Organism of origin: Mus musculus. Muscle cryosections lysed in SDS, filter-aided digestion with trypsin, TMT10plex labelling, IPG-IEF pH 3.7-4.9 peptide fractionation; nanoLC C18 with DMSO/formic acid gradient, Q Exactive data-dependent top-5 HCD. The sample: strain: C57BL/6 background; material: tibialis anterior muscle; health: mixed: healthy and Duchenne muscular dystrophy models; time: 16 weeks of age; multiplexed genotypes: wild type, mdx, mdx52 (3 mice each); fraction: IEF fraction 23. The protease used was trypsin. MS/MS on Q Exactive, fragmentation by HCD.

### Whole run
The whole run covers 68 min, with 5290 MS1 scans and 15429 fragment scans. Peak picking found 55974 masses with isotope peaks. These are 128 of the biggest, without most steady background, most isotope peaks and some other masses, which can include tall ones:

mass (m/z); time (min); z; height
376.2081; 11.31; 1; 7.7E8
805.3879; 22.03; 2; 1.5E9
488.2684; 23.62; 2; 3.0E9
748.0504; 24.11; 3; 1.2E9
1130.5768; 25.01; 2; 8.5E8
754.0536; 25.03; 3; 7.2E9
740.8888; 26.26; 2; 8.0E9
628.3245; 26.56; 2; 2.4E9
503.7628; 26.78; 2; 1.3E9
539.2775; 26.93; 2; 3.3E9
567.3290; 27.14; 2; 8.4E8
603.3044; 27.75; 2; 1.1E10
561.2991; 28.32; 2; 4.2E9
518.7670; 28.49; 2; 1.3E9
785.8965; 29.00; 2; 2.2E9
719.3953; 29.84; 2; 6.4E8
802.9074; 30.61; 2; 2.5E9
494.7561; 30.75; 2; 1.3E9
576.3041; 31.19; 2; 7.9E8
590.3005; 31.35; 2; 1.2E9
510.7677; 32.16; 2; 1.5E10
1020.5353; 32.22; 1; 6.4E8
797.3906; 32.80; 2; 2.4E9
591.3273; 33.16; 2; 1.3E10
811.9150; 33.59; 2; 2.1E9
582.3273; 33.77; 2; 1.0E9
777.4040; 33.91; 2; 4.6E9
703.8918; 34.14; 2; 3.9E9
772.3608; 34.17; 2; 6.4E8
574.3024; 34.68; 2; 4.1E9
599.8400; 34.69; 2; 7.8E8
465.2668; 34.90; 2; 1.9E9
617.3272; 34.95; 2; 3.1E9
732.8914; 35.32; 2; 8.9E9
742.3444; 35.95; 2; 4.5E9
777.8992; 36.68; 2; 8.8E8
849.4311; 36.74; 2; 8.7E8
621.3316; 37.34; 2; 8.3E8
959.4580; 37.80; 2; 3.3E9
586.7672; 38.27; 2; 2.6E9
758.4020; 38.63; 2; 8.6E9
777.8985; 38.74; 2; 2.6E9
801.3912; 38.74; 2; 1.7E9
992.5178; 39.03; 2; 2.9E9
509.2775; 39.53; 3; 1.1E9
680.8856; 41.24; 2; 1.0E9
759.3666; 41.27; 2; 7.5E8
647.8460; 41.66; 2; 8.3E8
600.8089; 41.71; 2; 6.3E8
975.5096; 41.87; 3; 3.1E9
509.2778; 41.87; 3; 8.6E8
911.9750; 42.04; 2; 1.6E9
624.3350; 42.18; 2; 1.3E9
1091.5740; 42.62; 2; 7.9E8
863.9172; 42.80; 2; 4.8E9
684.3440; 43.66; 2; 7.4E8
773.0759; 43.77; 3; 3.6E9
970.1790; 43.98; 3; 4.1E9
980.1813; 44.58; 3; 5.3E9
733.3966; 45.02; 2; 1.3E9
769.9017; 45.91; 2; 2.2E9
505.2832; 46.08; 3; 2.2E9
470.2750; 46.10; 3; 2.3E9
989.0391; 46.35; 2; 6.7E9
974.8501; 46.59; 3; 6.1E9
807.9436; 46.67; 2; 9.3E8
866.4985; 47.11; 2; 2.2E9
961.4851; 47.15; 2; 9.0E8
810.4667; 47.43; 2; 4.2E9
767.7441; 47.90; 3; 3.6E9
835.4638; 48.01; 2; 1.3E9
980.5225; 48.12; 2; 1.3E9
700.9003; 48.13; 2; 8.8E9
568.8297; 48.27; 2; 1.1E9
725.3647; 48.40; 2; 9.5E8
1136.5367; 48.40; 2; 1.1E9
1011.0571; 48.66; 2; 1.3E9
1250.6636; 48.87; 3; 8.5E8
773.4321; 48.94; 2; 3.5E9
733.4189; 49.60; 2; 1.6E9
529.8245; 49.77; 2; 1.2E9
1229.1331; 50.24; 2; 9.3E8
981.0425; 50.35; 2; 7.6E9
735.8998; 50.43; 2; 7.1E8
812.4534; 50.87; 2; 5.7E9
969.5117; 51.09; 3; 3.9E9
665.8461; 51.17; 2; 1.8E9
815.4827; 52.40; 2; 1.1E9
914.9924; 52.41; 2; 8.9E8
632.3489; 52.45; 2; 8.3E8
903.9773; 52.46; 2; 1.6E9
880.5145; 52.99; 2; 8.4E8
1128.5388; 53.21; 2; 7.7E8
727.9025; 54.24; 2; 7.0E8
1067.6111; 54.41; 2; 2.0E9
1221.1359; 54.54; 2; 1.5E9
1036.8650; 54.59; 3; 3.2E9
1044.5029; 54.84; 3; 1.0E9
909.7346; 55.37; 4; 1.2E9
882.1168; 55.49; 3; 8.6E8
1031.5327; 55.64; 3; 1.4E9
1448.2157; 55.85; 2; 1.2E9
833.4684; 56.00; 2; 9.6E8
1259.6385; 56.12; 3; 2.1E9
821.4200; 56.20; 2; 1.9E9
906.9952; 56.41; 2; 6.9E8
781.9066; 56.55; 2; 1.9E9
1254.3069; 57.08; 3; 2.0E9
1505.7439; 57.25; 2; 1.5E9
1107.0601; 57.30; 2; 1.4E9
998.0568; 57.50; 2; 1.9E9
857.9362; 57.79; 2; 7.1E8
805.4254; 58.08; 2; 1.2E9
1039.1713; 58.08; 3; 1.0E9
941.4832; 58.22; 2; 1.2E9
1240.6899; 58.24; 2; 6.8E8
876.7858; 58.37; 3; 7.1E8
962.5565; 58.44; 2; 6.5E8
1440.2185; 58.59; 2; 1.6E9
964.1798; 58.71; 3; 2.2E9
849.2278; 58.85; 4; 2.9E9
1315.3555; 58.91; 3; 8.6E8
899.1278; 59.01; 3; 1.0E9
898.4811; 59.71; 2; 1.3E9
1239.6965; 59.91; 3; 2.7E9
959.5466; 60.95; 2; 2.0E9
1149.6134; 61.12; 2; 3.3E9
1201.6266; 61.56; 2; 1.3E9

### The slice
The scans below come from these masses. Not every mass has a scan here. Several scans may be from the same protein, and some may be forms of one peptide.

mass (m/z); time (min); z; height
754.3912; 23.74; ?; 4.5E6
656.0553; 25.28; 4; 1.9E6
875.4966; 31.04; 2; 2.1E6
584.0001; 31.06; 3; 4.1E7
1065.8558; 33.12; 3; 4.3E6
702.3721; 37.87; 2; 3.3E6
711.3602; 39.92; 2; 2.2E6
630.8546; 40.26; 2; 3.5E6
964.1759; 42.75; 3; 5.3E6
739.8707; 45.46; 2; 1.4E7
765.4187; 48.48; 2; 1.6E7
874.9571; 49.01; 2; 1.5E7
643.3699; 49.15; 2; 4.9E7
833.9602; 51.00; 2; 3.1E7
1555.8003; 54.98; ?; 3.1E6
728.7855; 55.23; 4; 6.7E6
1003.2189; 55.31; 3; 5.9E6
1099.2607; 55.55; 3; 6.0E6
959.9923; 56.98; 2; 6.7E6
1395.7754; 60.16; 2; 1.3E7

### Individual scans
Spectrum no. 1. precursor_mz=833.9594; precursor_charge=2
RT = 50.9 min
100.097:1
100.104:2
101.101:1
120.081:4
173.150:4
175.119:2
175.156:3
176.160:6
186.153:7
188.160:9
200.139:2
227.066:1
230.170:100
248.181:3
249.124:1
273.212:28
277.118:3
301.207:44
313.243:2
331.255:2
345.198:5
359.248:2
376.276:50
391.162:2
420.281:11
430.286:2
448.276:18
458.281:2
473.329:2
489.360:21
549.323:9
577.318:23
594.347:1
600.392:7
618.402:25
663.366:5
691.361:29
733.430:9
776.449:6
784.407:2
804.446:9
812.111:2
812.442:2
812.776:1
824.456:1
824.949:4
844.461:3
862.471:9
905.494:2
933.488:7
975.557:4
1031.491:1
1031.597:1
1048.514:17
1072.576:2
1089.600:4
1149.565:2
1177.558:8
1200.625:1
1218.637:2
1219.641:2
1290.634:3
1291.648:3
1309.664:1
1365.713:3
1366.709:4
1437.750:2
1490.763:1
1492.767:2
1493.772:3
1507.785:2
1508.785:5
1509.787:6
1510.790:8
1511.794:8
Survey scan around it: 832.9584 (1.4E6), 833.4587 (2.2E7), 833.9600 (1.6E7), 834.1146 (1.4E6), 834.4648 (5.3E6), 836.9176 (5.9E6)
Leading candidate: [+229.1629]-SLM[+15.9949]AANSQELK[+229.1629] at M+1 (very likely, 85%)
Annotation: tag ion at 230.170, y(1) at 376.276, y(3) at 618.402, b(3) at 577.318, y(2) at 489.360, b(8) at 1048.514, a(3) at 549.323, b(9) at 1177.558, y(3)-18 at 600.392, p-17^2+ at 824.949, y(8) at 1089.600, b(10) at 1290.634, y(9)-17 at 1219.641, y(1)-17 at 359.248, b(2) at 430.286, a(9) at 1149.565, y(9)-18 at 1218.637, y(8)-17 at 1072.576, p-18^2+ at 824.456, b(8)-17 at 1031.491

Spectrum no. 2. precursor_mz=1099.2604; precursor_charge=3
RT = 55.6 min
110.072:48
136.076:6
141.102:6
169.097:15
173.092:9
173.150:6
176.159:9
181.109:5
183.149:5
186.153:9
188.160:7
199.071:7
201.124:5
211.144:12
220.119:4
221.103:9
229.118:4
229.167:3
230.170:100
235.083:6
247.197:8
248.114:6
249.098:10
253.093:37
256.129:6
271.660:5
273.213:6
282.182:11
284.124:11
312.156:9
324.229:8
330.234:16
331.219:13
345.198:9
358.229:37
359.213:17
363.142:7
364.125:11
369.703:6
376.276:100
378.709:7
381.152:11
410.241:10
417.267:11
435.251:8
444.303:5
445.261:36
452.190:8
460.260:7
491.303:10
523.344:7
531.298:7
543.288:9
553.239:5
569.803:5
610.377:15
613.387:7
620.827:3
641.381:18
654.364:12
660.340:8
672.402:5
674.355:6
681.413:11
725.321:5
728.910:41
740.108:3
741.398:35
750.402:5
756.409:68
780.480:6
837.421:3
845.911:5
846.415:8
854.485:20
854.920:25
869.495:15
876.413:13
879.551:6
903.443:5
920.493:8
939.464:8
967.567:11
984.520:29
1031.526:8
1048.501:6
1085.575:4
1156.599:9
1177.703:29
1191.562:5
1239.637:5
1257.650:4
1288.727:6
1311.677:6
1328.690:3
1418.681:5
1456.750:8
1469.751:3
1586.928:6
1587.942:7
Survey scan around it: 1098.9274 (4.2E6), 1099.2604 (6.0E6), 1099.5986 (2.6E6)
Leading candidate: [+229.1629]-QSPVDIDTATAQHDPALQPLLISYDK[+229.1629] at M+1 (very likely, 90%)
Annotation: tag ion at 230.170, y(1) at 376.276, b(5) at 756.409, immonium H at 110.072, b(1) at 358.229, HD internal at 253.093, b(2) at 445.261, y(4) at 741.398, y(8) at 1177.703, b(7) at 984.520, b(14)^2+ at 854.920, y(5) at 854.485, b(4) at 641.381, a(1) at 330.234, b(6) at 869.495, PA internal at 169.097, PL internal at 211.144, y(3) at 654.364, PAL internal at 282.182, QHD internal at 381.152, y(6) at 967.567, DPA internal at 284.124, a(2) at 417.267, y(2) at 491.303, PALQ internal at 410.241, b(9) at 1156.599, TA internal at 173.092, PVD internal at 312.156, b(14)-17^2+ at 846.415, b(12) at 1456.750, PLL internal at 324.229, AQHD internal at 452.190, a(4) at 613.387, y(12) M+1 at 1587.942, y(12) at 1586.928, PA-28 internal at 141.102, y(9)-17 at 1288.727, immonium Y at 136.076, b(15)^2+ at 903.443, IS internal at 201.124, PL-28 internal at 183.149, b(14)-18^2+ at 845.911, b(10)-18 at 1239.637, b(10) at 1257.650, DI internal at 229.118, b(8) at 1085.575, b(11) at 1328.690

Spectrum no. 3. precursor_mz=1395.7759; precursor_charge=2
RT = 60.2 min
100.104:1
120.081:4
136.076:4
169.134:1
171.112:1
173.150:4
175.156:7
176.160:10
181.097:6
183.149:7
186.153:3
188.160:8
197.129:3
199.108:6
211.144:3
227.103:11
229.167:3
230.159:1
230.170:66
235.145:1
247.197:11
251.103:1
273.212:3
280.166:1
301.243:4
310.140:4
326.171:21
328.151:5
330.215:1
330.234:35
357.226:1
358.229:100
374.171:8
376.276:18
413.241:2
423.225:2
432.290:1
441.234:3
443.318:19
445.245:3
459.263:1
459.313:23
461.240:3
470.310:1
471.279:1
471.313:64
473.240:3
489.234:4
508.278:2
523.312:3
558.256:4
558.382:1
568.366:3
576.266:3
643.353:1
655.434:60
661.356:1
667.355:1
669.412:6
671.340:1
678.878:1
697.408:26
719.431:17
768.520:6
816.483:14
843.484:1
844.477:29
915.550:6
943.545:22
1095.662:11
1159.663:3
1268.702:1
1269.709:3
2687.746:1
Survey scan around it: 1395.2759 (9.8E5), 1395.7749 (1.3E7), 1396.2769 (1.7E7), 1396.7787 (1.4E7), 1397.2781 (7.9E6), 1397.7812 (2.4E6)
Leading candidate: [+229.1629]-QLPEFVPLDYSIPTEIPVM[+15.9949]K[+229.1629] (near certain, 99%)
Annotation: b(1) at 358.229, tag ion at 230.170, b(2) at 471.313, y(4)-64 at 655.434, a(1) at 330.234, b(5) at 844.477, b(4) at 697.408, y(2)-64 at 459.313, b(6) at 943.545, PLD internal at 326.171, a(2) at 443.318, y(1) at 376.276, y(4) at 719.431, a(5) at 816.483, PE internal at 227.103, y(8)-64 at 1095.662, PEF internal at 374.171, LP-28 internal at 183.149, a(4) at 669.412, y(5)-64 at 768.520, PT internal at 199.108, PT-18 internal at 181.097, a(6) at 915.550, PTE internal at 328.151, PTE-18 internal at 310.140, immonium Y at 136.076, PLDY internal at 489.234, immonium F at 120.081, y(2) at 523.312, LP internal at 211.144, IPTE internal at 441.234, PEFV internal at 473.240, YSIP internal at 461.240, b(3) at 568.366, VP internal at 197.129, PLDYS internal at 576.266, y(8) at 1159.663, b(9) at 1268.702, YS internal at 251.103, VP-28 internal at 169.134, PT-28 internal at 171.112, y(3)-64 at 558.382

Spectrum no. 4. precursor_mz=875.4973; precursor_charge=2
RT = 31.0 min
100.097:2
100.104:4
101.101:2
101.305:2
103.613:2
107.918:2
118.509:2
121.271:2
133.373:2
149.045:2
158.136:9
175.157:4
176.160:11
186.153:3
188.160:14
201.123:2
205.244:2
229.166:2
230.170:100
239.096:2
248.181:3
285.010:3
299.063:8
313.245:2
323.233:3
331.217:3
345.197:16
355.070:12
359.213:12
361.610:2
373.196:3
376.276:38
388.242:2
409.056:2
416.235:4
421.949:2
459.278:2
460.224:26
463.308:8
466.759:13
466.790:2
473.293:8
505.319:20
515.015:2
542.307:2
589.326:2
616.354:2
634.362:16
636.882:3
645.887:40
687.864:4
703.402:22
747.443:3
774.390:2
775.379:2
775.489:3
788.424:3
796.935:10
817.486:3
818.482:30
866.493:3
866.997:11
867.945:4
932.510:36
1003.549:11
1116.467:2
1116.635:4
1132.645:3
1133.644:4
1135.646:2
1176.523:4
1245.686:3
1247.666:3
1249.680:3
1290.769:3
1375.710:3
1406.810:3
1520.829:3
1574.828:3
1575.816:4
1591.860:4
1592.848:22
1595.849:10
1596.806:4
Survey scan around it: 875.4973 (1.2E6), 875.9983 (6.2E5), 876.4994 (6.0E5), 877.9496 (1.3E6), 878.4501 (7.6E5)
Leading candidate: [+229.1629]-DDK[+229.1629]DAIEEK[+229.1629] (near certain, 99%)
Annotation: tag ion at 230.170, y(7)^2+ at 645.887, y(1) at 376.276, b(4) at 932.510, y(5) at 818.482, b(2) at 460.224, y(8)^2+ at 703.402, y(2) at 505.319, y(3) at 634.362, b(1) at 345.197, b(4)^2+ at 466.759, b(5) at 1003.549, DK[+229.1629] internal at 473.293, b(6) at 1116.635, b(8)^2+ at 687.864, p-18^2+ at 866.493, y(7) at 1290.769, b(3) at 817.486, y(7)-18^2+ at 636.882, y(4) at 747.443, y(3)-18 at 616.354

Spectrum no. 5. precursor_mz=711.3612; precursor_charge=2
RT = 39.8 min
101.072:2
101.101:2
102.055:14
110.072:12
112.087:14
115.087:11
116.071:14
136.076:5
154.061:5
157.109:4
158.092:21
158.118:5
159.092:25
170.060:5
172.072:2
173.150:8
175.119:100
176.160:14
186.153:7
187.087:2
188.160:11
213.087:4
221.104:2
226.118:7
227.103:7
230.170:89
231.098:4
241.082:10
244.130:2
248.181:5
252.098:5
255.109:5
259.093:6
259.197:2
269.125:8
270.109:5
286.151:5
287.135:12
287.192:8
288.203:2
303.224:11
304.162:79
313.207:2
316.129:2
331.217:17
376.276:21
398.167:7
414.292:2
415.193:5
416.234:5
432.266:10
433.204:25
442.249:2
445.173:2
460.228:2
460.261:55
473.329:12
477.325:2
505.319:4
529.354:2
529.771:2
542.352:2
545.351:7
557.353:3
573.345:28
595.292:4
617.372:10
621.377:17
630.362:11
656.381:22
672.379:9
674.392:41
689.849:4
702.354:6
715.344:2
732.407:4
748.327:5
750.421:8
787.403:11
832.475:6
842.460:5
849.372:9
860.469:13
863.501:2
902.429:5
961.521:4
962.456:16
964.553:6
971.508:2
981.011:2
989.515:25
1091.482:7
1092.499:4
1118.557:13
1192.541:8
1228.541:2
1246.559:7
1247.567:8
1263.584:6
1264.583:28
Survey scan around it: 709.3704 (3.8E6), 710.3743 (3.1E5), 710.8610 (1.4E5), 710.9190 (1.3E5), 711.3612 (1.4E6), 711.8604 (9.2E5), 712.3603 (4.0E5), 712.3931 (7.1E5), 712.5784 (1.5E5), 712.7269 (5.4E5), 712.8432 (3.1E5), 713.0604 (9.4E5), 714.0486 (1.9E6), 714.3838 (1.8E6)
Leading candidate: [+229.1629]-TELTWEEER (near certain, 99%)
Annotation: y(1) at 175.119, tag ion at 230.170, y(2) at 304.162, b(2) at 460.261, b(4) at 674.392, b(3) at 573.345, y(3) at 433.204, immonium W at 159.092, b(6) at 989.515, b(4)-18 at 656.381, y(1)-17 at 158.092, b(1) at 331.217, y(7) at 962.456, immonium E at 102.055, immonium R-17 at 112.087, b(7) at 1118.557, b(5) at 860.469, y(2)-17 at 287.135, a(1) at 303.224, EE-18 internal at 241.082, a(2) at 432.266, y(6) at 849.372, a(3) at 545.351, a(5) at 832.475, p-18^2+ at 702.354, EE internal at 259.093, b(5)-18 at 842.460, y(3)-18 at 415.193, y(5) at 748.327, y(2)-18 at 286.151, a(6) at 961.521, EE-28 internal at 231.098, y(1)-18 at 157.109, WE internal at 316.129, b(2)-18 at 442.249, b(6)-18 at 971.508, WEE internal at 445.173

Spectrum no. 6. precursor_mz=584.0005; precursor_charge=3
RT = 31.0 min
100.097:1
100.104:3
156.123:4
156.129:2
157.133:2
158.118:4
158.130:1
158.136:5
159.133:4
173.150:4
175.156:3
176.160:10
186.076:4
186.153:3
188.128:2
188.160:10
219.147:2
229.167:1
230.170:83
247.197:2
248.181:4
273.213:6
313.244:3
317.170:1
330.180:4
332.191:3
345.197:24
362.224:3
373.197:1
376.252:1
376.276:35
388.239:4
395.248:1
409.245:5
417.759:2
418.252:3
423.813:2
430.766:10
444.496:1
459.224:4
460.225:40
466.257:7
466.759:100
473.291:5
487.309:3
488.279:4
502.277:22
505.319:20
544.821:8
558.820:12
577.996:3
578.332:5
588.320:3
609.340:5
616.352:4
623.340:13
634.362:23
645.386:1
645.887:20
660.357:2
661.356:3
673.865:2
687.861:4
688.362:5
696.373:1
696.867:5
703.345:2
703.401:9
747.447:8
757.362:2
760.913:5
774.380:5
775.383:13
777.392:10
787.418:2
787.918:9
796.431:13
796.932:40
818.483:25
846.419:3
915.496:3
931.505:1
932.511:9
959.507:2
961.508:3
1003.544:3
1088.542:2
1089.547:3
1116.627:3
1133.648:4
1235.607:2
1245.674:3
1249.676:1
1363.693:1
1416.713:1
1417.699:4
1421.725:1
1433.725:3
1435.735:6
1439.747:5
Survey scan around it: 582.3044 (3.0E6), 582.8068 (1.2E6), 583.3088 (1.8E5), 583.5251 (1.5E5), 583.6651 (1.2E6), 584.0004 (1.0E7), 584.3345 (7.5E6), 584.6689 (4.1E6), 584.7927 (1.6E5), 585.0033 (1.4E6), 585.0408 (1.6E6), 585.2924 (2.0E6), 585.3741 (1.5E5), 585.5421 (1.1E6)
Same neutral mass as scan 4, in a different charge state and at about the same time. The peaks in common include scan 4's b(8)^2+, y(1), y(2), y(3), y(4), y(5), y(7)^2+ and y(8)^2+.
Leading candidate: [+229.1629]-DDK[+229.1629]DAIEEK[+229.1629] (near certain, 99%)
Annotation: b(4)^2+ at 466.759, tag ion at 230.170, b(2) at 460.225, y(1) at 376.276, y(5) at 818.483, b(1) at 345.197, y(3) at 634.362, b(5)^2+ at 502.277, y(2) at 505.319, y(7)^2+ at 645.887, b(7)^2+ at 623.340, b(6)^2+ at 558.820, b(4) at 932.511, y(8)^2+ at 703.401, y(4) at 747.447, b(3)^2+ at 409.245, DK[+229.1629] internal at 473.291, p-18^3+ M+1 at 578.332, b(8)^2+ M+1 at 688.362, b(8)^2+ at 687.861, y(3)-18 at 616.352, DK[+229.1629]D internal at 588.320, b(5) at 1003.544, b(7) at 1245.674, y(2)-18 at 487.309, p-18^3+ at 577.996, b(6) at 1116.627

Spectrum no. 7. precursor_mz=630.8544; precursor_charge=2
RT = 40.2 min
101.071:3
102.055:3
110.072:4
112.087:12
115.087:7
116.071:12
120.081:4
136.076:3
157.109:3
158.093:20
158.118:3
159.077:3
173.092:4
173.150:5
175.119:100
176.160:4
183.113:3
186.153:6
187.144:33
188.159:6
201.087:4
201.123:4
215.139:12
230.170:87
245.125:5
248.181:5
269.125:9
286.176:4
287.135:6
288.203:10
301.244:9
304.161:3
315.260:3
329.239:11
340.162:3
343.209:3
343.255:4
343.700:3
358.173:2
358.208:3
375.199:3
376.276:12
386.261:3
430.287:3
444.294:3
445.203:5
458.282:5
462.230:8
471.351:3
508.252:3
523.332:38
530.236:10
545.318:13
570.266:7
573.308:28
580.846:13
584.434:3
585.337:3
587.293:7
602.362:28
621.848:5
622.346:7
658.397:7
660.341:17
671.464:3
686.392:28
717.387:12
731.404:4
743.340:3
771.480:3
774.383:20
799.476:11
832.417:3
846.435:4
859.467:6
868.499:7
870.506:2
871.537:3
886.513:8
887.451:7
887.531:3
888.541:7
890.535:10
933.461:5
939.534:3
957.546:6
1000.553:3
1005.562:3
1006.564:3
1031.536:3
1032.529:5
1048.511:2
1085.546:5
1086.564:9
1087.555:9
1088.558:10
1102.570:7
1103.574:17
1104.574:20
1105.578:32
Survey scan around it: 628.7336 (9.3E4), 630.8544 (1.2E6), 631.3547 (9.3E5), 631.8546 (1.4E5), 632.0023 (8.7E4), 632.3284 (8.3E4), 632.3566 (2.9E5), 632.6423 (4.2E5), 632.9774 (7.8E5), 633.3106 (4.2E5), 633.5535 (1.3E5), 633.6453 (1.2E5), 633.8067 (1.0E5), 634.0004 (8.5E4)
Leading candidate: [+229.1629]-DK[+100.0160]LLSAER (very likely, 90%)
Annotation: y(1) at 175.119, tag ion at 230.170, b(2) at 573.308, b(3) at 686.392, y(1)-17 at 158.093, a(2) at 545.318, immonium R-17 at 112.087, b(4) at 799.476, y(4) at 462.230, b(5) at 886.513, a(3) at 658.397, b(5)-18 at 868.499, p-17^2+ at 622.346, b(6) at 957.546, y(2)-17 at 287.135, p-18^2+ at 621.848, y(4)-17 at 445.203, y(1)-18 at 157.109, y(2) at 304.161, y(3) at 375.199, b(6)-18 at 939.534, immonium E at 102.055, a(4) at 771.480, y(3)-17 at 358.173

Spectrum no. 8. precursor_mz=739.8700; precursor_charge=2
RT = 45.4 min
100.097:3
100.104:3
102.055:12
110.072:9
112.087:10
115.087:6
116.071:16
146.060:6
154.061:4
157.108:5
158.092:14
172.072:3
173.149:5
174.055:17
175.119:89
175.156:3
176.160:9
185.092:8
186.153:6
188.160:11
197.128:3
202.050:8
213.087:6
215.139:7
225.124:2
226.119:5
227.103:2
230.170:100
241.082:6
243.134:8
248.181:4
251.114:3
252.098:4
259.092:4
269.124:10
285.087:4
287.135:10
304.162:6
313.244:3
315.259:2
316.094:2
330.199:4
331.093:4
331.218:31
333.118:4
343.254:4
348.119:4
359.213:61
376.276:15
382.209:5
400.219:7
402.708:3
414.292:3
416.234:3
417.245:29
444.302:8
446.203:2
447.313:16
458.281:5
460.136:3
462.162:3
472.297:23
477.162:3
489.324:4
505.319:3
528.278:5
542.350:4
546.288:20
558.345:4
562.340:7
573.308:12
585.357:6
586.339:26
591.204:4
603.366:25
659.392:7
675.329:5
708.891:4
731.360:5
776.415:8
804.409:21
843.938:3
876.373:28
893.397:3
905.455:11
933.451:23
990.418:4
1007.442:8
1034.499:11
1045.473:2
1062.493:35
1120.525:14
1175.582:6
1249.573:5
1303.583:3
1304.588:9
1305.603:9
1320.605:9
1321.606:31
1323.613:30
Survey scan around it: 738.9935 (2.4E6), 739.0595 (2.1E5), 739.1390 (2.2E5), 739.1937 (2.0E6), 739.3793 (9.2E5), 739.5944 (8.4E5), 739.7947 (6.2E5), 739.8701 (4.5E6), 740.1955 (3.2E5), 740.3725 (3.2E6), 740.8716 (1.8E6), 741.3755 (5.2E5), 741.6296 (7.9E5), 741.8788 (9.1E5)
Leading candidate: [+229.1629]-EINW[+31.9898]EELER (very likely, 90%)
Annotation: tag ion at 230.170, y(1) at 175.119, b(1) at 359.213, b(6) at 1062.493, a(1) at 331.218, y(3) at 417.245, y(6)-17 at 876.373, b(3) at 586.339, b(2) at 472.297, b(5) at 933.451, b(4) at 804.409, y(4) at 546.288, y(8) at 1120.525, y(1)-17 at 158.092, immonium E at 102.055, a(5) at 905.455, a(6) at 1034.499, immonium R-17 at 112.087, y(2)-17 at 287.135, a(2) at 444.302, y(7) at 1007.442, EL internal at 243.134, a(4) at 776.415, EL-28 internal at 215.139, y(3)-17 at 400.219, EE-18 internal at 241.082, y(2) at 304.162, b(7) at 1175.582, y(4)-18 at 528.278, p-17^2+ at 731.360, y(1)-18 at 157.108, y(5) at 675.329, NW[+31.9898]EE internal at 591.204, NW[+31.9898] internal at 333.118, EE internal at 259.092, W[+31.9898]E internal at 348.119, y(7)-17 at 990.418, a(3) at 558.345, NW[+31.9898]E internal at 462.162, W[+31.9898]EE internal at 477.162, y(6) at 893.397, EL-18 internal at 225.124, INW[+31.9898] internal at 446.203, b(6)-17 at 1045.473

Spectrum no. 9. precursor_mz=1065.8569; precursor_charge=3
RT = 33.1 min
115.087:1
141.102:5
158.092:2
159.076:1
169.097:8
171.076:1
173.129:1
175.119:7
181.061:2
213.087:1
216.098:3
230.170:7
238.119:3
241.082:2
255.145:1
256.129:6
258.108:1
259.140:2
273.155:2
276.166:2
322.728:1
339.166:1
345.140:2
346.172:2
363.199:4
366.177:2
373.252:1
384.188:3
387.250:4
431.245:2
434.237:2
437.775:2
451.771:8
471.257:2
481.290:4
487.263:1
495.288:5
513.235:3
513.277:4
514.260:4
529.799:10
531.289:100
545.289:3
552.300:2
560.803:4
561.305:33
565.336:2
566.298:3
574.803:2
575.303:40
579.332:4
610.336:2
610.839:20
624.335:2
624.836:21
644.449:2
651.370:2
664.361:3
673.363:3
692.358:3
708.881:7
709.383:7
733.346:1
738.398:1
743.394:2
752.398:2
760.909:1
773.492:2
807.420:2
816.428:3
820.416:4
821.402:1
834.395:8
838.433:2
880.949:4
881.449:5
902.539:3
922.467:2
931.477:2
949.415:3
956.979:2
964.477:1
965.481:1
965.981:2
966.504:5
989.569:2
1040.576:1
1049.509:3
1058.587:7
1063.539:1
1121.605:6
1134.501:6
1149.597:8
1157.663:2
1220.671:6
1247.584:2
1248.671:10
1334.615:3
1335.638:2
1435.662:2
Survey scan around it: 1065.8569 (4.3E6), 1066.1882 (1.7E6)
Leading candidate: [+229.1629]-GK[+229.1629]EESC[+57.0215]VPASQETSLGQDTSDPASTR (near certain, 99%)
Annotation: y(5) at 531.289, b(6)^2+ at 575.303, b(7)^2+ at 624.836, b(7) at 1248.671, b(6) at 1149.597, b(4)^2+ at 451.771, y(8) at 834.395, PA internal at 169.097, y(1) at 175.119, b(9)^2+ M+1 at 709.383, tag ion at 230.170, b(9)^2+ at 708.881, a(7) at 1220.671, a(6) at 1121.605, y(11) at 1134.501, PAS internal at 256.129, PA-28 internal at 141.102, b(12)^2+ M+1 at 881.449, b(5)^2+ at 495.288, b(3)^2+ at 387.250, b(12)^2+ at 880.949, y(5)-18 at 513.277, y(5)-17 at 514.260, y(3) at 363.199, SQ internal at 216.098, y(9) at 949.415, b(6)-18^2+ at 566.298, PASQ internal at 384.188, b(11)^2+ at 816.428, b(8)^2+ at 673.363, b(8)-18^2+ at 664.361, b(4) at 902.539, PAS-18 internal at 238.119, y(13) at 1334.615, b(14)-18^2+ at 965.981, y(2) at 276.166, b(3) at 773.492, b(10)-18^2+ at 743.394, b(5) at 989.569, y(1)-17 at 158.092, b(10)^2+ at 752.398, b(11)-18^2+ at 807.420, y(3)-17 at 346.172, y(4) at 434.237, b(13)^2+ at 931.477, b(2) at 644.449, b(13)-18^2+ at 922.467, SQE internal at 345.140, y(12) at 1247.584, y(14) at 1435.662, y(2)-17 at 259.140, y(7) at 733.346, DP internal at 213.087, QE internal at 258.108, AS internal at 159.076, b(2)^2+ at 322.728

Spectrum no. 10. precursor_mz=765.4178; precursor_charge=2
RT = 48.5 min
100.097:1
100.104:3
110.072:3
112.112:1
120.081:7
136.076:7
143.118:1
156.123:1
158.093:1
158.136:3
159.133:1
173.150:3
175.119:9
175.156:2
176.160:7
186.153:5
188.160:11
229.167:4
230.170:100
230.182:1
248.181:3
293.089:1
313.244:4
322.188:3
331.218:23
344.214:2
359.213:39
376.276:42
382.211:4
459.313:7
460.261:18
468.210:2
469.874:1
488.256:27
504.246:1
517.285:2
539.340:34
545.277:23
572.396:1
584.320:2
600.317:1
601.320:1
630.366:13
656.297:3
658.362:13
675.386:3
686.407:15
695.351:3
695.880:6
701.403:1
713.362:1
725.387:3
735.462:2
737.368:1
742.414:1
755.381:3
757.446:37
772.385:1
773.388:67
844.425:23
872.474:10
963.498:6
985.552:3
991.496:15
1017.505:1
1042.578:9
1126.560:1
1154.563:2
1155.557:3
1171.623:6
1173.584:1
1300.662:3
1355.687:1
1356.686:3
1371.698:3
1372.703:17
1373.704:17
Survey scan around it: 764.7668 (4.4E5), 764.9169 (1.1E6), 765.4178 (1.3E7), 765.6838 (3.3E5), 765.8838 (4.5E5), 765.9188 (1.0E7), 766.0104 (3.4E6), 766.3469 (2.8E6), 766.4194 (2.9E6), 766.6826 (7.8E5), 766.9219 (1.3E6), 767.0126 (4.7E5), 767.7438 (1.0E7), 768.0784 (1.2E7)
Leading candidate: [+229.1629]-EEGLN[+0.9840]AFYK[+229.1629] (near certain, 99%)
Annotation: tag ion at 230.170, b(5) at 773.388, y(1) at 376.276, b(1) at 359.213, y(4) at 757.446, y(2) at 539.340, b(2) at 488.256, b(6) at 844.425, b(3) at 545.277, a(1) at 331.218, a(2) at 460.261, y(3) at 686.407, b(7) at 991.496, a(4) at 630.366, b(4) at 658.362, y(5) at 872.474, y(7) at 1042.578, immonium F at 120.081, immonium Y at 136.076, y(8) at 1171.623, a(7) at 963.498, b(5)-18 at 755.381, y(6) at 985.552, a(3) at 517.285, b(8) at 1154.563, a(8) at 1126.560

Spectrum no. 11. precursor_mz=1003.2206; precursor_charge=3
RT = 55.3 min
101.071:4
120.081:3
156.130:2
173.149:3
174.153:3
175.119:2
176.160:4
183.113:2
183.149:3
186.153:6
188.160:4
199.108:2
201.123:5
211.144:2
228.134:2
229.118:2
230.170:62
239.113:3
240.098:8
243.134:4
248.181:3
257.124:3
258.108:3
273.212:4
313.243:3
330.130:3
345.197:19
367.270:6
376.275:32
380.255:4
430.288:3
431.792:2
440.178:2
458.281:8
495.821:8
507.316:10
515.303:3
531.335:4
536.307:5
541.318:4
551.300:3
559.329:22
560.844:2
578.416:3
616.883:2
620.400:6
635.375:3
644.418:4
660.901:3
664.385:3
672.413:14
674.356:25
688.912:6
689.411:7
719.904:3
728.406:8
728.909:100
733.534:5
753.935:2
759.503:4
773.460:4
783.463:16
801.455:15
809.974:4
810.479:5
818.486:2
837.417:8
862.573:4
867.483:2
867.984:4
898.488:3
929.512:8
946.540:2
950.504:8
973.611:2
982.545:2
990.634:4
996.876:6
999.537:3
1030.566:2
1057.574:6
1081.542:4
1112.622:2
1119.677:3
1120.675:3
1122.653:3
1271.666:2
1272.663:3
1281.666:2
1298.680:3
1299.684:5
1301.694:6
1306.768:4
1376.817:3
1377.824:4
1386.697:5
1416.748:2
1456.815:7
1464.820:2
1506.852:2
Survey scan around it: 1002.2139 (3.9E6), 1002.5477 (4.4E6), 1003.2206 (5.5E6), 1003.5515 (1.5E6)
Leading candidate: none found

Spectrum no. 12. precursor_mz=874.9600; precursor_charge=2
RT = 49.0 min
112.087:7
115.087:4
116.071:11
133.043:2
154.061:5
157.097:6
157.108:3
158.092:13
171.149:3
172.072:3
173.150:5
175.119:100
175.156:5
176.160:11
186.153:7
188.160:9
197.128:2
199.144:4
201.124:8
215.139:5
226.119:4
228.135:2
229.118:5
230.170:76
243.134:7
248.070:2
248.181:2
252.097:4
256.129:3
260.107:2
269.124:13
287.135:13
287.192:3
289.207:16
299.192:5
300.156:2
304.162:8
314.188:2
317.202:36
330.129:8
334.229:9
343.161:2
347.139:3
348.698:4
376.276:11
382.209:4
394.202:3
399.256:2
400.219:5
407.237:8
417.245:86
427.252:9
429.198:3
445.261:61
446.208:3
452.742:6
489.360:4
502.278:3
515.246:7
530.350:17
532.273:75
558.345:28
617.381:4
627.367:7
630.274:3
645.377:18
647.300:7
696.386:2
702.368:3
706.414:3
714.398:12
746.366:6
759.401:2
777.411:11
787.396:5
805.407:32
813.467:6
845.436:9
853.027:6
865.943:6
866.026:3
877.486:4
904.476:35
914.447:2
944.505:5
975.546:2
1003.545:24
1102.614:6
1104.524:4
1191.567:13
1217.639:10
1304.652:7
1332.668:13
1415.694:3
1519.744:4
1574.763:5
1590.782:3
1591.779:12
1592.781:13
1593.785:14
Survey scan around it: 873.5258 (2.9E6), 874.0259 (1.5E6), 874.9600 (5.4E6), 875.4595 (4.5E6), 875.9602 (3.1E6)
Leading candidate: [+229.1629]-SQLSC[+57.0215]VVVDDIER (near certain, 99%)
Annotation: y(1) at 175.119, y(3) at 417.245, tag ion at 230.170, y(4) at 532.273, b(2) at 445.261, b(1) at 317.202, b(6) at 904.476, b(5) at 805.407, b(3) at 558.345, b(7) at 1003.545, b(4) at 645.377, a(3) at 530.350, a(1) at 289.207, b(10) at 1332.668, y(10) at 1191.567, y(1)-17 at 158.092, y(2)-17 at 287.135, a(5) at 777.411, b(9) at 1217.639, y(7) at 845.436, b(2)-18 at 427.252, VDD internal at 330.129, LS internal at 201.124, y(2) at 304.162, immonium R-17 at 112.087, IE internal at 243.134, y(11) at 1304.652, y(4)-17 at 515.246, y(5) at 647.300, b(4)-18 at 627.367, y(6) at 746.366, b(8) at 1102.614, p-18^2+ at 865.943, b(5)-18 at 787.396, y(8) at 944.505, DI internal at 229.118, y(3)-17 at 400.219, IE-28 internal at 215.139, a(4) at 617.381, VV internal at 199.144, y(1)-18 at 157.108, y(12)-17 at 1415.694, SC[+57.0215]V internal at 347.139, VVDD internal at 429.198, y(5)-17 at 630.274, VV-28 internal at 171.149, SC[+57.0215]VV internal at 446.208, C[+57.0215]V internal at 260.107, immonium C(cam) at 133.043, SC[+57.0215] internal at 248.070, a(7) at 975.546

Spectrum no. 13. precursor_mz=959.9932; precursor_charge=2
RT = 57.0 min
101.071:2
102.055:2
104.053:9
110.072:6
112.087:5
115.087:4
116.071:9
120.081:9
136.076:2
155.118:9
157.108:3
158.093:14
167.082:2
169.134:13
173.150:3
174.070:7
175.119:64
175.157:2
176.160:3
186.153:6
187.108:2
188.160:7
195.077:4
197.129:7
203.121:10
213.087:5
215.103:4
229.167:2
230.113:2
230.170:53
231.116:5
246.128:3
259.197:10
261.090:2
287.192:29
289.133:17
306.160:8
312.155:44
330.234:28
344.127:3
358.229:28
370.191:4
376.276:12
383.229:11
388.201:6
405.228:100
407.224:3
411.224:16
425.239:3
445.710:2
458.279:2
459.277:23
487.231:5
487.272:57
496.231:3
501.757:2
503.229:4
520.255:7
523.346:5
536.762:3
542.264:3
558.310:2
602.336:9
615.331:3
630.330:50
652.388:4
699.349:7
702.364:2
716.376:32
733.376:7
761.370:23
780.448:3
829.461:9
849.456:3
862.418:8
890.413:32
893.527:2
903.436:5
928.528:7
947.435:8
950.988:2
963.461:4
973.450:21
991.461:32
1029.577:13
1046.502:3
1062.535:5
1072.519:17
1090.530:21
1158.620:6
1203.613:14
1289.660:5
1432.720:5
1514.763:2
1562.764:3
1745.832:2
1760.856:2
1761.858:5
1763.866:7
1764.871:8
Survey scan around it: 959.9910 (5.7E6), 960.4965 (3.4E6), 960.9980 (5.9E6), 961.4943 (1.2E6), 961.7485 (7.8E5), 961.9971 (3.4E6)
Leading candidate: [+229.1629]-GAEE[+14.0157]METVIPVDVMR (very likely, 90%)
Annotation: y(3) at 405.228, y(1) at 175.119, b(3) at 487.272, tag ion at 230.170, b(4) at 630.330, PVD internal at 312.155, y(6) at 716.376, b(6) at 890.413, b(7) at 991.461, b(1) at 287.192, b(2) at 358.229, a(2) at 330.234, a(3) at 459.277, b(5) at 761.370, b(7)-18 at 973.450, b(8) at 1090.530, y(2)-17 at 289.133, b(8)-18 at 1072.519, PVDV internal at 411.224, b(9) at 1203.613, y(1)-17 at 158.093, y(9) at 1029.577, PV-28 internal at 169.134, a(1) at 259.197, VM-28 internal at 203.121, y(7) at 829.461, a(4) at 602.336, immonium M at 104.053, y(2) at 306.160, a(6) at 862.418, a(5) at 733.376, PV internal at 197.129, y(8) at 928.528, y(4) at 520.255, y(6)-17 at 699.349, y(3)-17 at 388.201, y(10) at 1158.620, VM internal at 231.116, a(8) at 1062.535, y(11) at 1289.660, y(12) at 1432.720, immonium R-17 at 112.087, y(4)-17 at 503.229, a(7) at 963.461, VD internal at 215.103, PVDVM internal at 542.264, y(1)-18 at 157.108, IPVD internal at 425.239, VD-28 internal at 187.108, ME internal at 261.090, p-18^2+ at 950.988, immonium E at 102.055, b(12) at 1514.763

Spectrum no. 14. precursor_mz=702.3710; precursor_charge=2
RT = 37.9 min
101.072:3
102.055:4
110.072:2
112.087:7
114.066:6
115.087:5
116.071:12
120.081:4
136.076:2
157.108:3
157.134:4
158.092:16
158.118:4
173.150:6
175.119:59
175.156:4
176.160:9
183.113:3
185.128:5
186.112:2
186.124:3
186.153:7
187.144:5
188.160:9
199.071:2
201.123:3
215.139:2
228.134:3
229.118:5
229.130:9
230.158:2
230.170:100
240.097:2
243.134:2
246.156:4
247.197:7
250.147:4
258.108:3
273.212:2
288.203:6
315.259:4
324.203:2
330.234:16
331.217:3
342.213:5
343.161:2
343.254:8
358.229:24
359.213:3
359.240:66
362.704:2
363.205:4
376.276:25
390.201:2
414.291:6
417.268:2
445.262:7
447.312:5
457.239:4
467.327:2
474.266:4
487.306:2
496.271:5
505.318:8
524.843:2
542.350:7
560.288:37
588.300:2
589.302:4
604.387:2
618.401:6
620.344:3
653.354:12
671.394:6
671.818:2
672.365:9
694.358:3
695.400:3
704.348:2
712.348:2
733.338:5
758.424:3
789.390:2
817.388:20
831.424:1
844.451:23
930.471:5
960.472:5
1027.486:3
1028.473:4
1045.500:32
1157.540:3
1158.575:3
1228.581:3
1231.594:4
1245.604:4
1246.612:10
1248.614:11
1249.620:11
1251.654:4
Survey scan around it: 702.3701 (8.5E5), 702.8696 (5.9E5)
Leading candidate: [+229.1629]-QSDE[+14.0157]NLDLAR (very likely, 90%)
Annotation: tag ion at 230.170, y(3) at 359.240, y(1) at 175.119, b(3) at 560.288, b(7) at 1045.500, b(1) at 358.229, y(7) at 844.451, b(5) at 817.388, a(1) at 330.234, y(1)-17 at 158.092, y(2)-17 at 229.130, immonium R-17 at 112.087, b(2) at 445.262, b(6) at 930.471, LD internal at 229.118, y(3)-17 at 342.213, LA internal at 185.128, y(4) at 474.266, LA-28 internal at 157.134, y(2) at 246.156, y(4)-17 at 457.239, b(7)-17 at 1028.473, b(8) at 1158.575, y(1)-18 at 157.108, E[+14.0157]N internal at 258.108, NL internal at 228.134, b(7)-18 at 1027.486, LD-28 internal at 201.123, immonium Q at 101.072, a(2) at 417.268, E[+14.0157]N-18 internal at 240.097, NLD internal at 343.161, a(5) at 789.390

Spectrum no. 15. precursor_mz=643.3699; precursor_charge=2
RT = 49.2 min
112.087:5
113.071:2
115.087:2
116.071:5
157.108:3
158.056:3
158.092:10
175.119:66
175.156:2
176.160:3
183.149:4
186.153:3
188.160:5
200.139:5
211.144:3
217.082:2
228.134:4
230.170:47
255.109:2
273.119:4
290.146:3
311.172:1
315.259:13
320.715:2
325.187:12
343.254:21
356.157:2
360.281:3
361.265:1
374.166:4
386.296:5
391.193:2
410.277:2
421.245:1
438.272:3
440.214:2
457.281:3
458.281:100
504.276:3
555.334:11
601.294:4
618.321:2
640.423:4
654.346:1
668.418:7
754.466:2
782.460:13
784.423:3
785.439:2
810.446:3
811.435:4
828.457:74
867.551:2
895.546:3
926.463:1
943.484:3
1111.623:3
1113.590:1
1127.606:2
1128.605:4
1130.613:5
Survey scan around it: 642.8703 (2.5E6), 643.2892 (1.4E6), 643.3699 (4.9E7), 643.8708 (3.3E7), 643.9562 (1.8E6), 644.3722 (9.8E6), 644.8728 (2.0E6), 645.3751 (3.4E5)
Leading candidate: [+229.1629]-LDPINLTDR (near certain, 99%)
Annotation: b(2) at 458.281, y(7) at 828.457, y(1) at 175.119, tag ion at 230.170, b(1) at 343.254, a(1) at 315.259, b(5) at 782.460, PIN internal at 325.187, b(3) at 555.334, y(1)-17 at 158.092, b(4) at 668.418, immonium R-17 at 112.087, IN-28 internal at 200.139, a(4) at 640.423, PI-28 internal at 183.149, y(3)-17 at 374.166, y(2)-17 at 273.119, y(5)-17 at 601.294, IN internal at 228.134, y(7)-17 at 811.435, b(6) at 895.546, y(2) at 290.146, y(8) at 943.484, y(7)-18 at 810.446, b(8) at 1111.623, PINL internal at 438.272, y(4) at 504.276, PI internal at 211.144, y(1)-18 at 157.108, y(5) at 618.321, y(3) at 391.193, TD internal at 217.082, a(6) at 867.551, a(5) at 754.466, DPIN internal at 440.214, PINLTD internal at 654.346, y(8)-17 at 926.463

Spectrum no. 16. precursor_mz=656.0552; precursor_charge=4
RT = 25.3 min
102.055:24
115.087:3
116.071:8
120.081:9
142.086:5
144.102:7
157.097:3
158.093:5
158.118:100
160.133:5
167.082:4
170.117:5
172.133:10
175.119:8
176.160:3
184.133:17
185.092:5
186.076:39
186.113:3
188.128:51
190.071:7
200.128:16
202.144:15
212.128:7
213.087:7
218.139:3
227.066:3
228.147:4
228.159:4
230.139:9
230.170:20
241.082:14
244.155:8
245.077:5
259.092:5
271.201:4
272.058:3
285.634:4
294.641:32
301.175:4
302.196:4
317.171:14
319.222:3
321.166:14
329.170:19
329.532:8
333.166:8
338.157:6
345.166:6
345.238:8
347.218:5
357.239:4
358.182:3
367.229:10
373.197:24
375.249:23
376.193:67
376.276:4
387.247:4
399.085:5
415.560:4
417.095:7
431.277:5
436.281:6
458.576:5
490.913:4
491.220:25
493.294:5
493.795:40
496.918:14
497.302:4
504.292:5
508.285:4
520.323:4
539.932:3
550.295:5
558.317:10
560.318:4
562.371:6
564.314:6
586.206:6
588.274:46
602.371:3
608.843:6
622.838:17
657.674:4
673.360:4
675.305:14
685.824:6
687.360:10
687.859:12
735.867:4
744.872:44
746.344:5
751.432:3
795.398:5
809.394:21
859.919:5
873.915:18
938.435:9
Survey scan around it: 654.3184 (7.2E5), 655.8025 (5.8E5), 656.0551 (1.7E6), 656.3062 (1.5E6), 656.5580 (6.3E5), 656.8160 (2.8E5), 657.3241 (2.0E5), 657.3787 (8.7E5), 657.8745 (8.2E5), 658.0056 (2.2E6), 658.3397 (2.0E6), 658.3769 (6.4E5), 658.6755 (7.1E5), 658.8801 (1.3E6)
Leading candidate: [+229.1629]-HFK[+229.1629]DEEEDEEEASPDGSGR (near certain, 99%)
Annotation: y(4) at 376.193, y(6) at 588.274, b(8)^2+ at 744.872, b(4)^2+ at 493.795, y(6)^2+ at 294.641, y(5) at 491.220, immonium E at 102.055, b(9)^2+ at 809.394, tag ion at 230.170, b(10)^2+ at 873.915, b(6)^2+ at 622.838, y(7) at 675.305, b(8)^3+ at 496.918, b(7)^2+ M+1 at 687.859, b(5)^2+ at 558.317, b(1) at 367.229, b(7)^2+ at 687.360, b(11)^2+ at 938.435, immonium F at 120.081, b(4)^3+ at 329.532, y(1) at 175.119, b(3)^2+ at 436.281, y(7)^2+ at 338.157, y(1)-17 at 158.093, y(8) at 746.344, b(7)^3+ at 458.576, b(6)^3+ at 415.560, b(8)-18^2+ at 735.867, y(6)-18^2+ at 285.634, b(9)^3+ at 539.932, y(4)-18 at 358.182

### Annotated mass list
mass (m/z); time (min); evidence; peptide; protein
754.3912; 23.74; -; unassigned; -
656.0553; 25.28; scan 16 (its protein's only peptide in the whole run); [+229.1629]-HFK[+229.1629]DEEEDEEEASPDGSGR; Zbtb7a (rests on one peptide)
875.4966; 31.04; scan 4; [+229.1629]-DDK[+229.1629]DAIEEK[+229.1629]; Lonp1
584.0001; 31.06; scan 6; [+229.1629]-DDK[+229.1629]DAIEEK[+229.1629]; Lonp1
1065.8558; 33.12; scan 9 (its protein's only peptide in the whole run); [+229.1629]-GK[+229.1629]EESC[+57.0215]VPASQETSLGQDTSDPASTR; Akap1 (rests on one peptide)
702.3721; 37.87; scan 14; [+229.1629]-QSDE[+14.0157]NLDLAR; Lonp1
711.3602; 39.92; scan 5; [+229.1629]-TELTWEEER; Mrps27
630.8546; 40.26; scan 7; [+229.1629]-DK[+100.0160]LLSAER; Plec
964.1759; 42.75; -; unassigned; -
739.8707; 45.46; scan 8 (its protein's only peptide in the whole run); [+229.1629]-EINW[+31.9898]EELER; Prkcq (rests on one peptide)
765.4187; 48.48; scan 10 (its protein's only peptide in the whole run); [+229.1629]-EEGLN[+0.9840]AFYK[+229.1629]; Slc25a3 (rests on one peptide)
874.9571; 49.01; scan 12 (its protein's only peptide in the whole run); [+229.1629]-SQLSC[+57.0215]VVVDDIER; Nsf (rests on one peptide)
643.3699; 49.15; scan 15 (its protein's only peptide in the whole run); [+229.1629]-LDPINLTDR; RtcA (rests on one peptide)
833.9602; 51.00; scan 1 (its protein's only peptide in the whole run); [+229.1629]-SLM[+15.9949]AANSQELK[+229.1629] at M+1; St18 (rests on one peptide)
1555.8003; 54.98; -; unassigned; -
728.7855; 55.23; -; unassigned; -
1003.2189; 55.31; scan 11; unassigned; -
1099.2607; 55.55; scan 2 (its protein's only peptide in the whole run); [+229.1629]-QSPVDIDTATAQHDPALQPLLISYDK[+229.1629] at M+1; Ca2 (rests on one peptide)
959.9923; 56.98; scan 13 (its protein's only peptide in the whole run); [+229.1629]-GAEE[+14.0157]METVIPVDVMR; Park7 (rests on one peptide)
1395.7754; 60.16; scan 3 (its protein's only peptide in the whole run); [+229.1629]-QLPEFVPLDYSIPTEIPVM[+15.9949]K[+229.1629]; Mrps30 (rests on one peptide)

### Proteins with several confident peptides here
- Scans 4, 6 and 14: 2 peptides of Lon protease homolog, mitochondrial (Lonp1, Q8CGK3). These scans cover residues 401-409 and 462-471 of its 949 residues.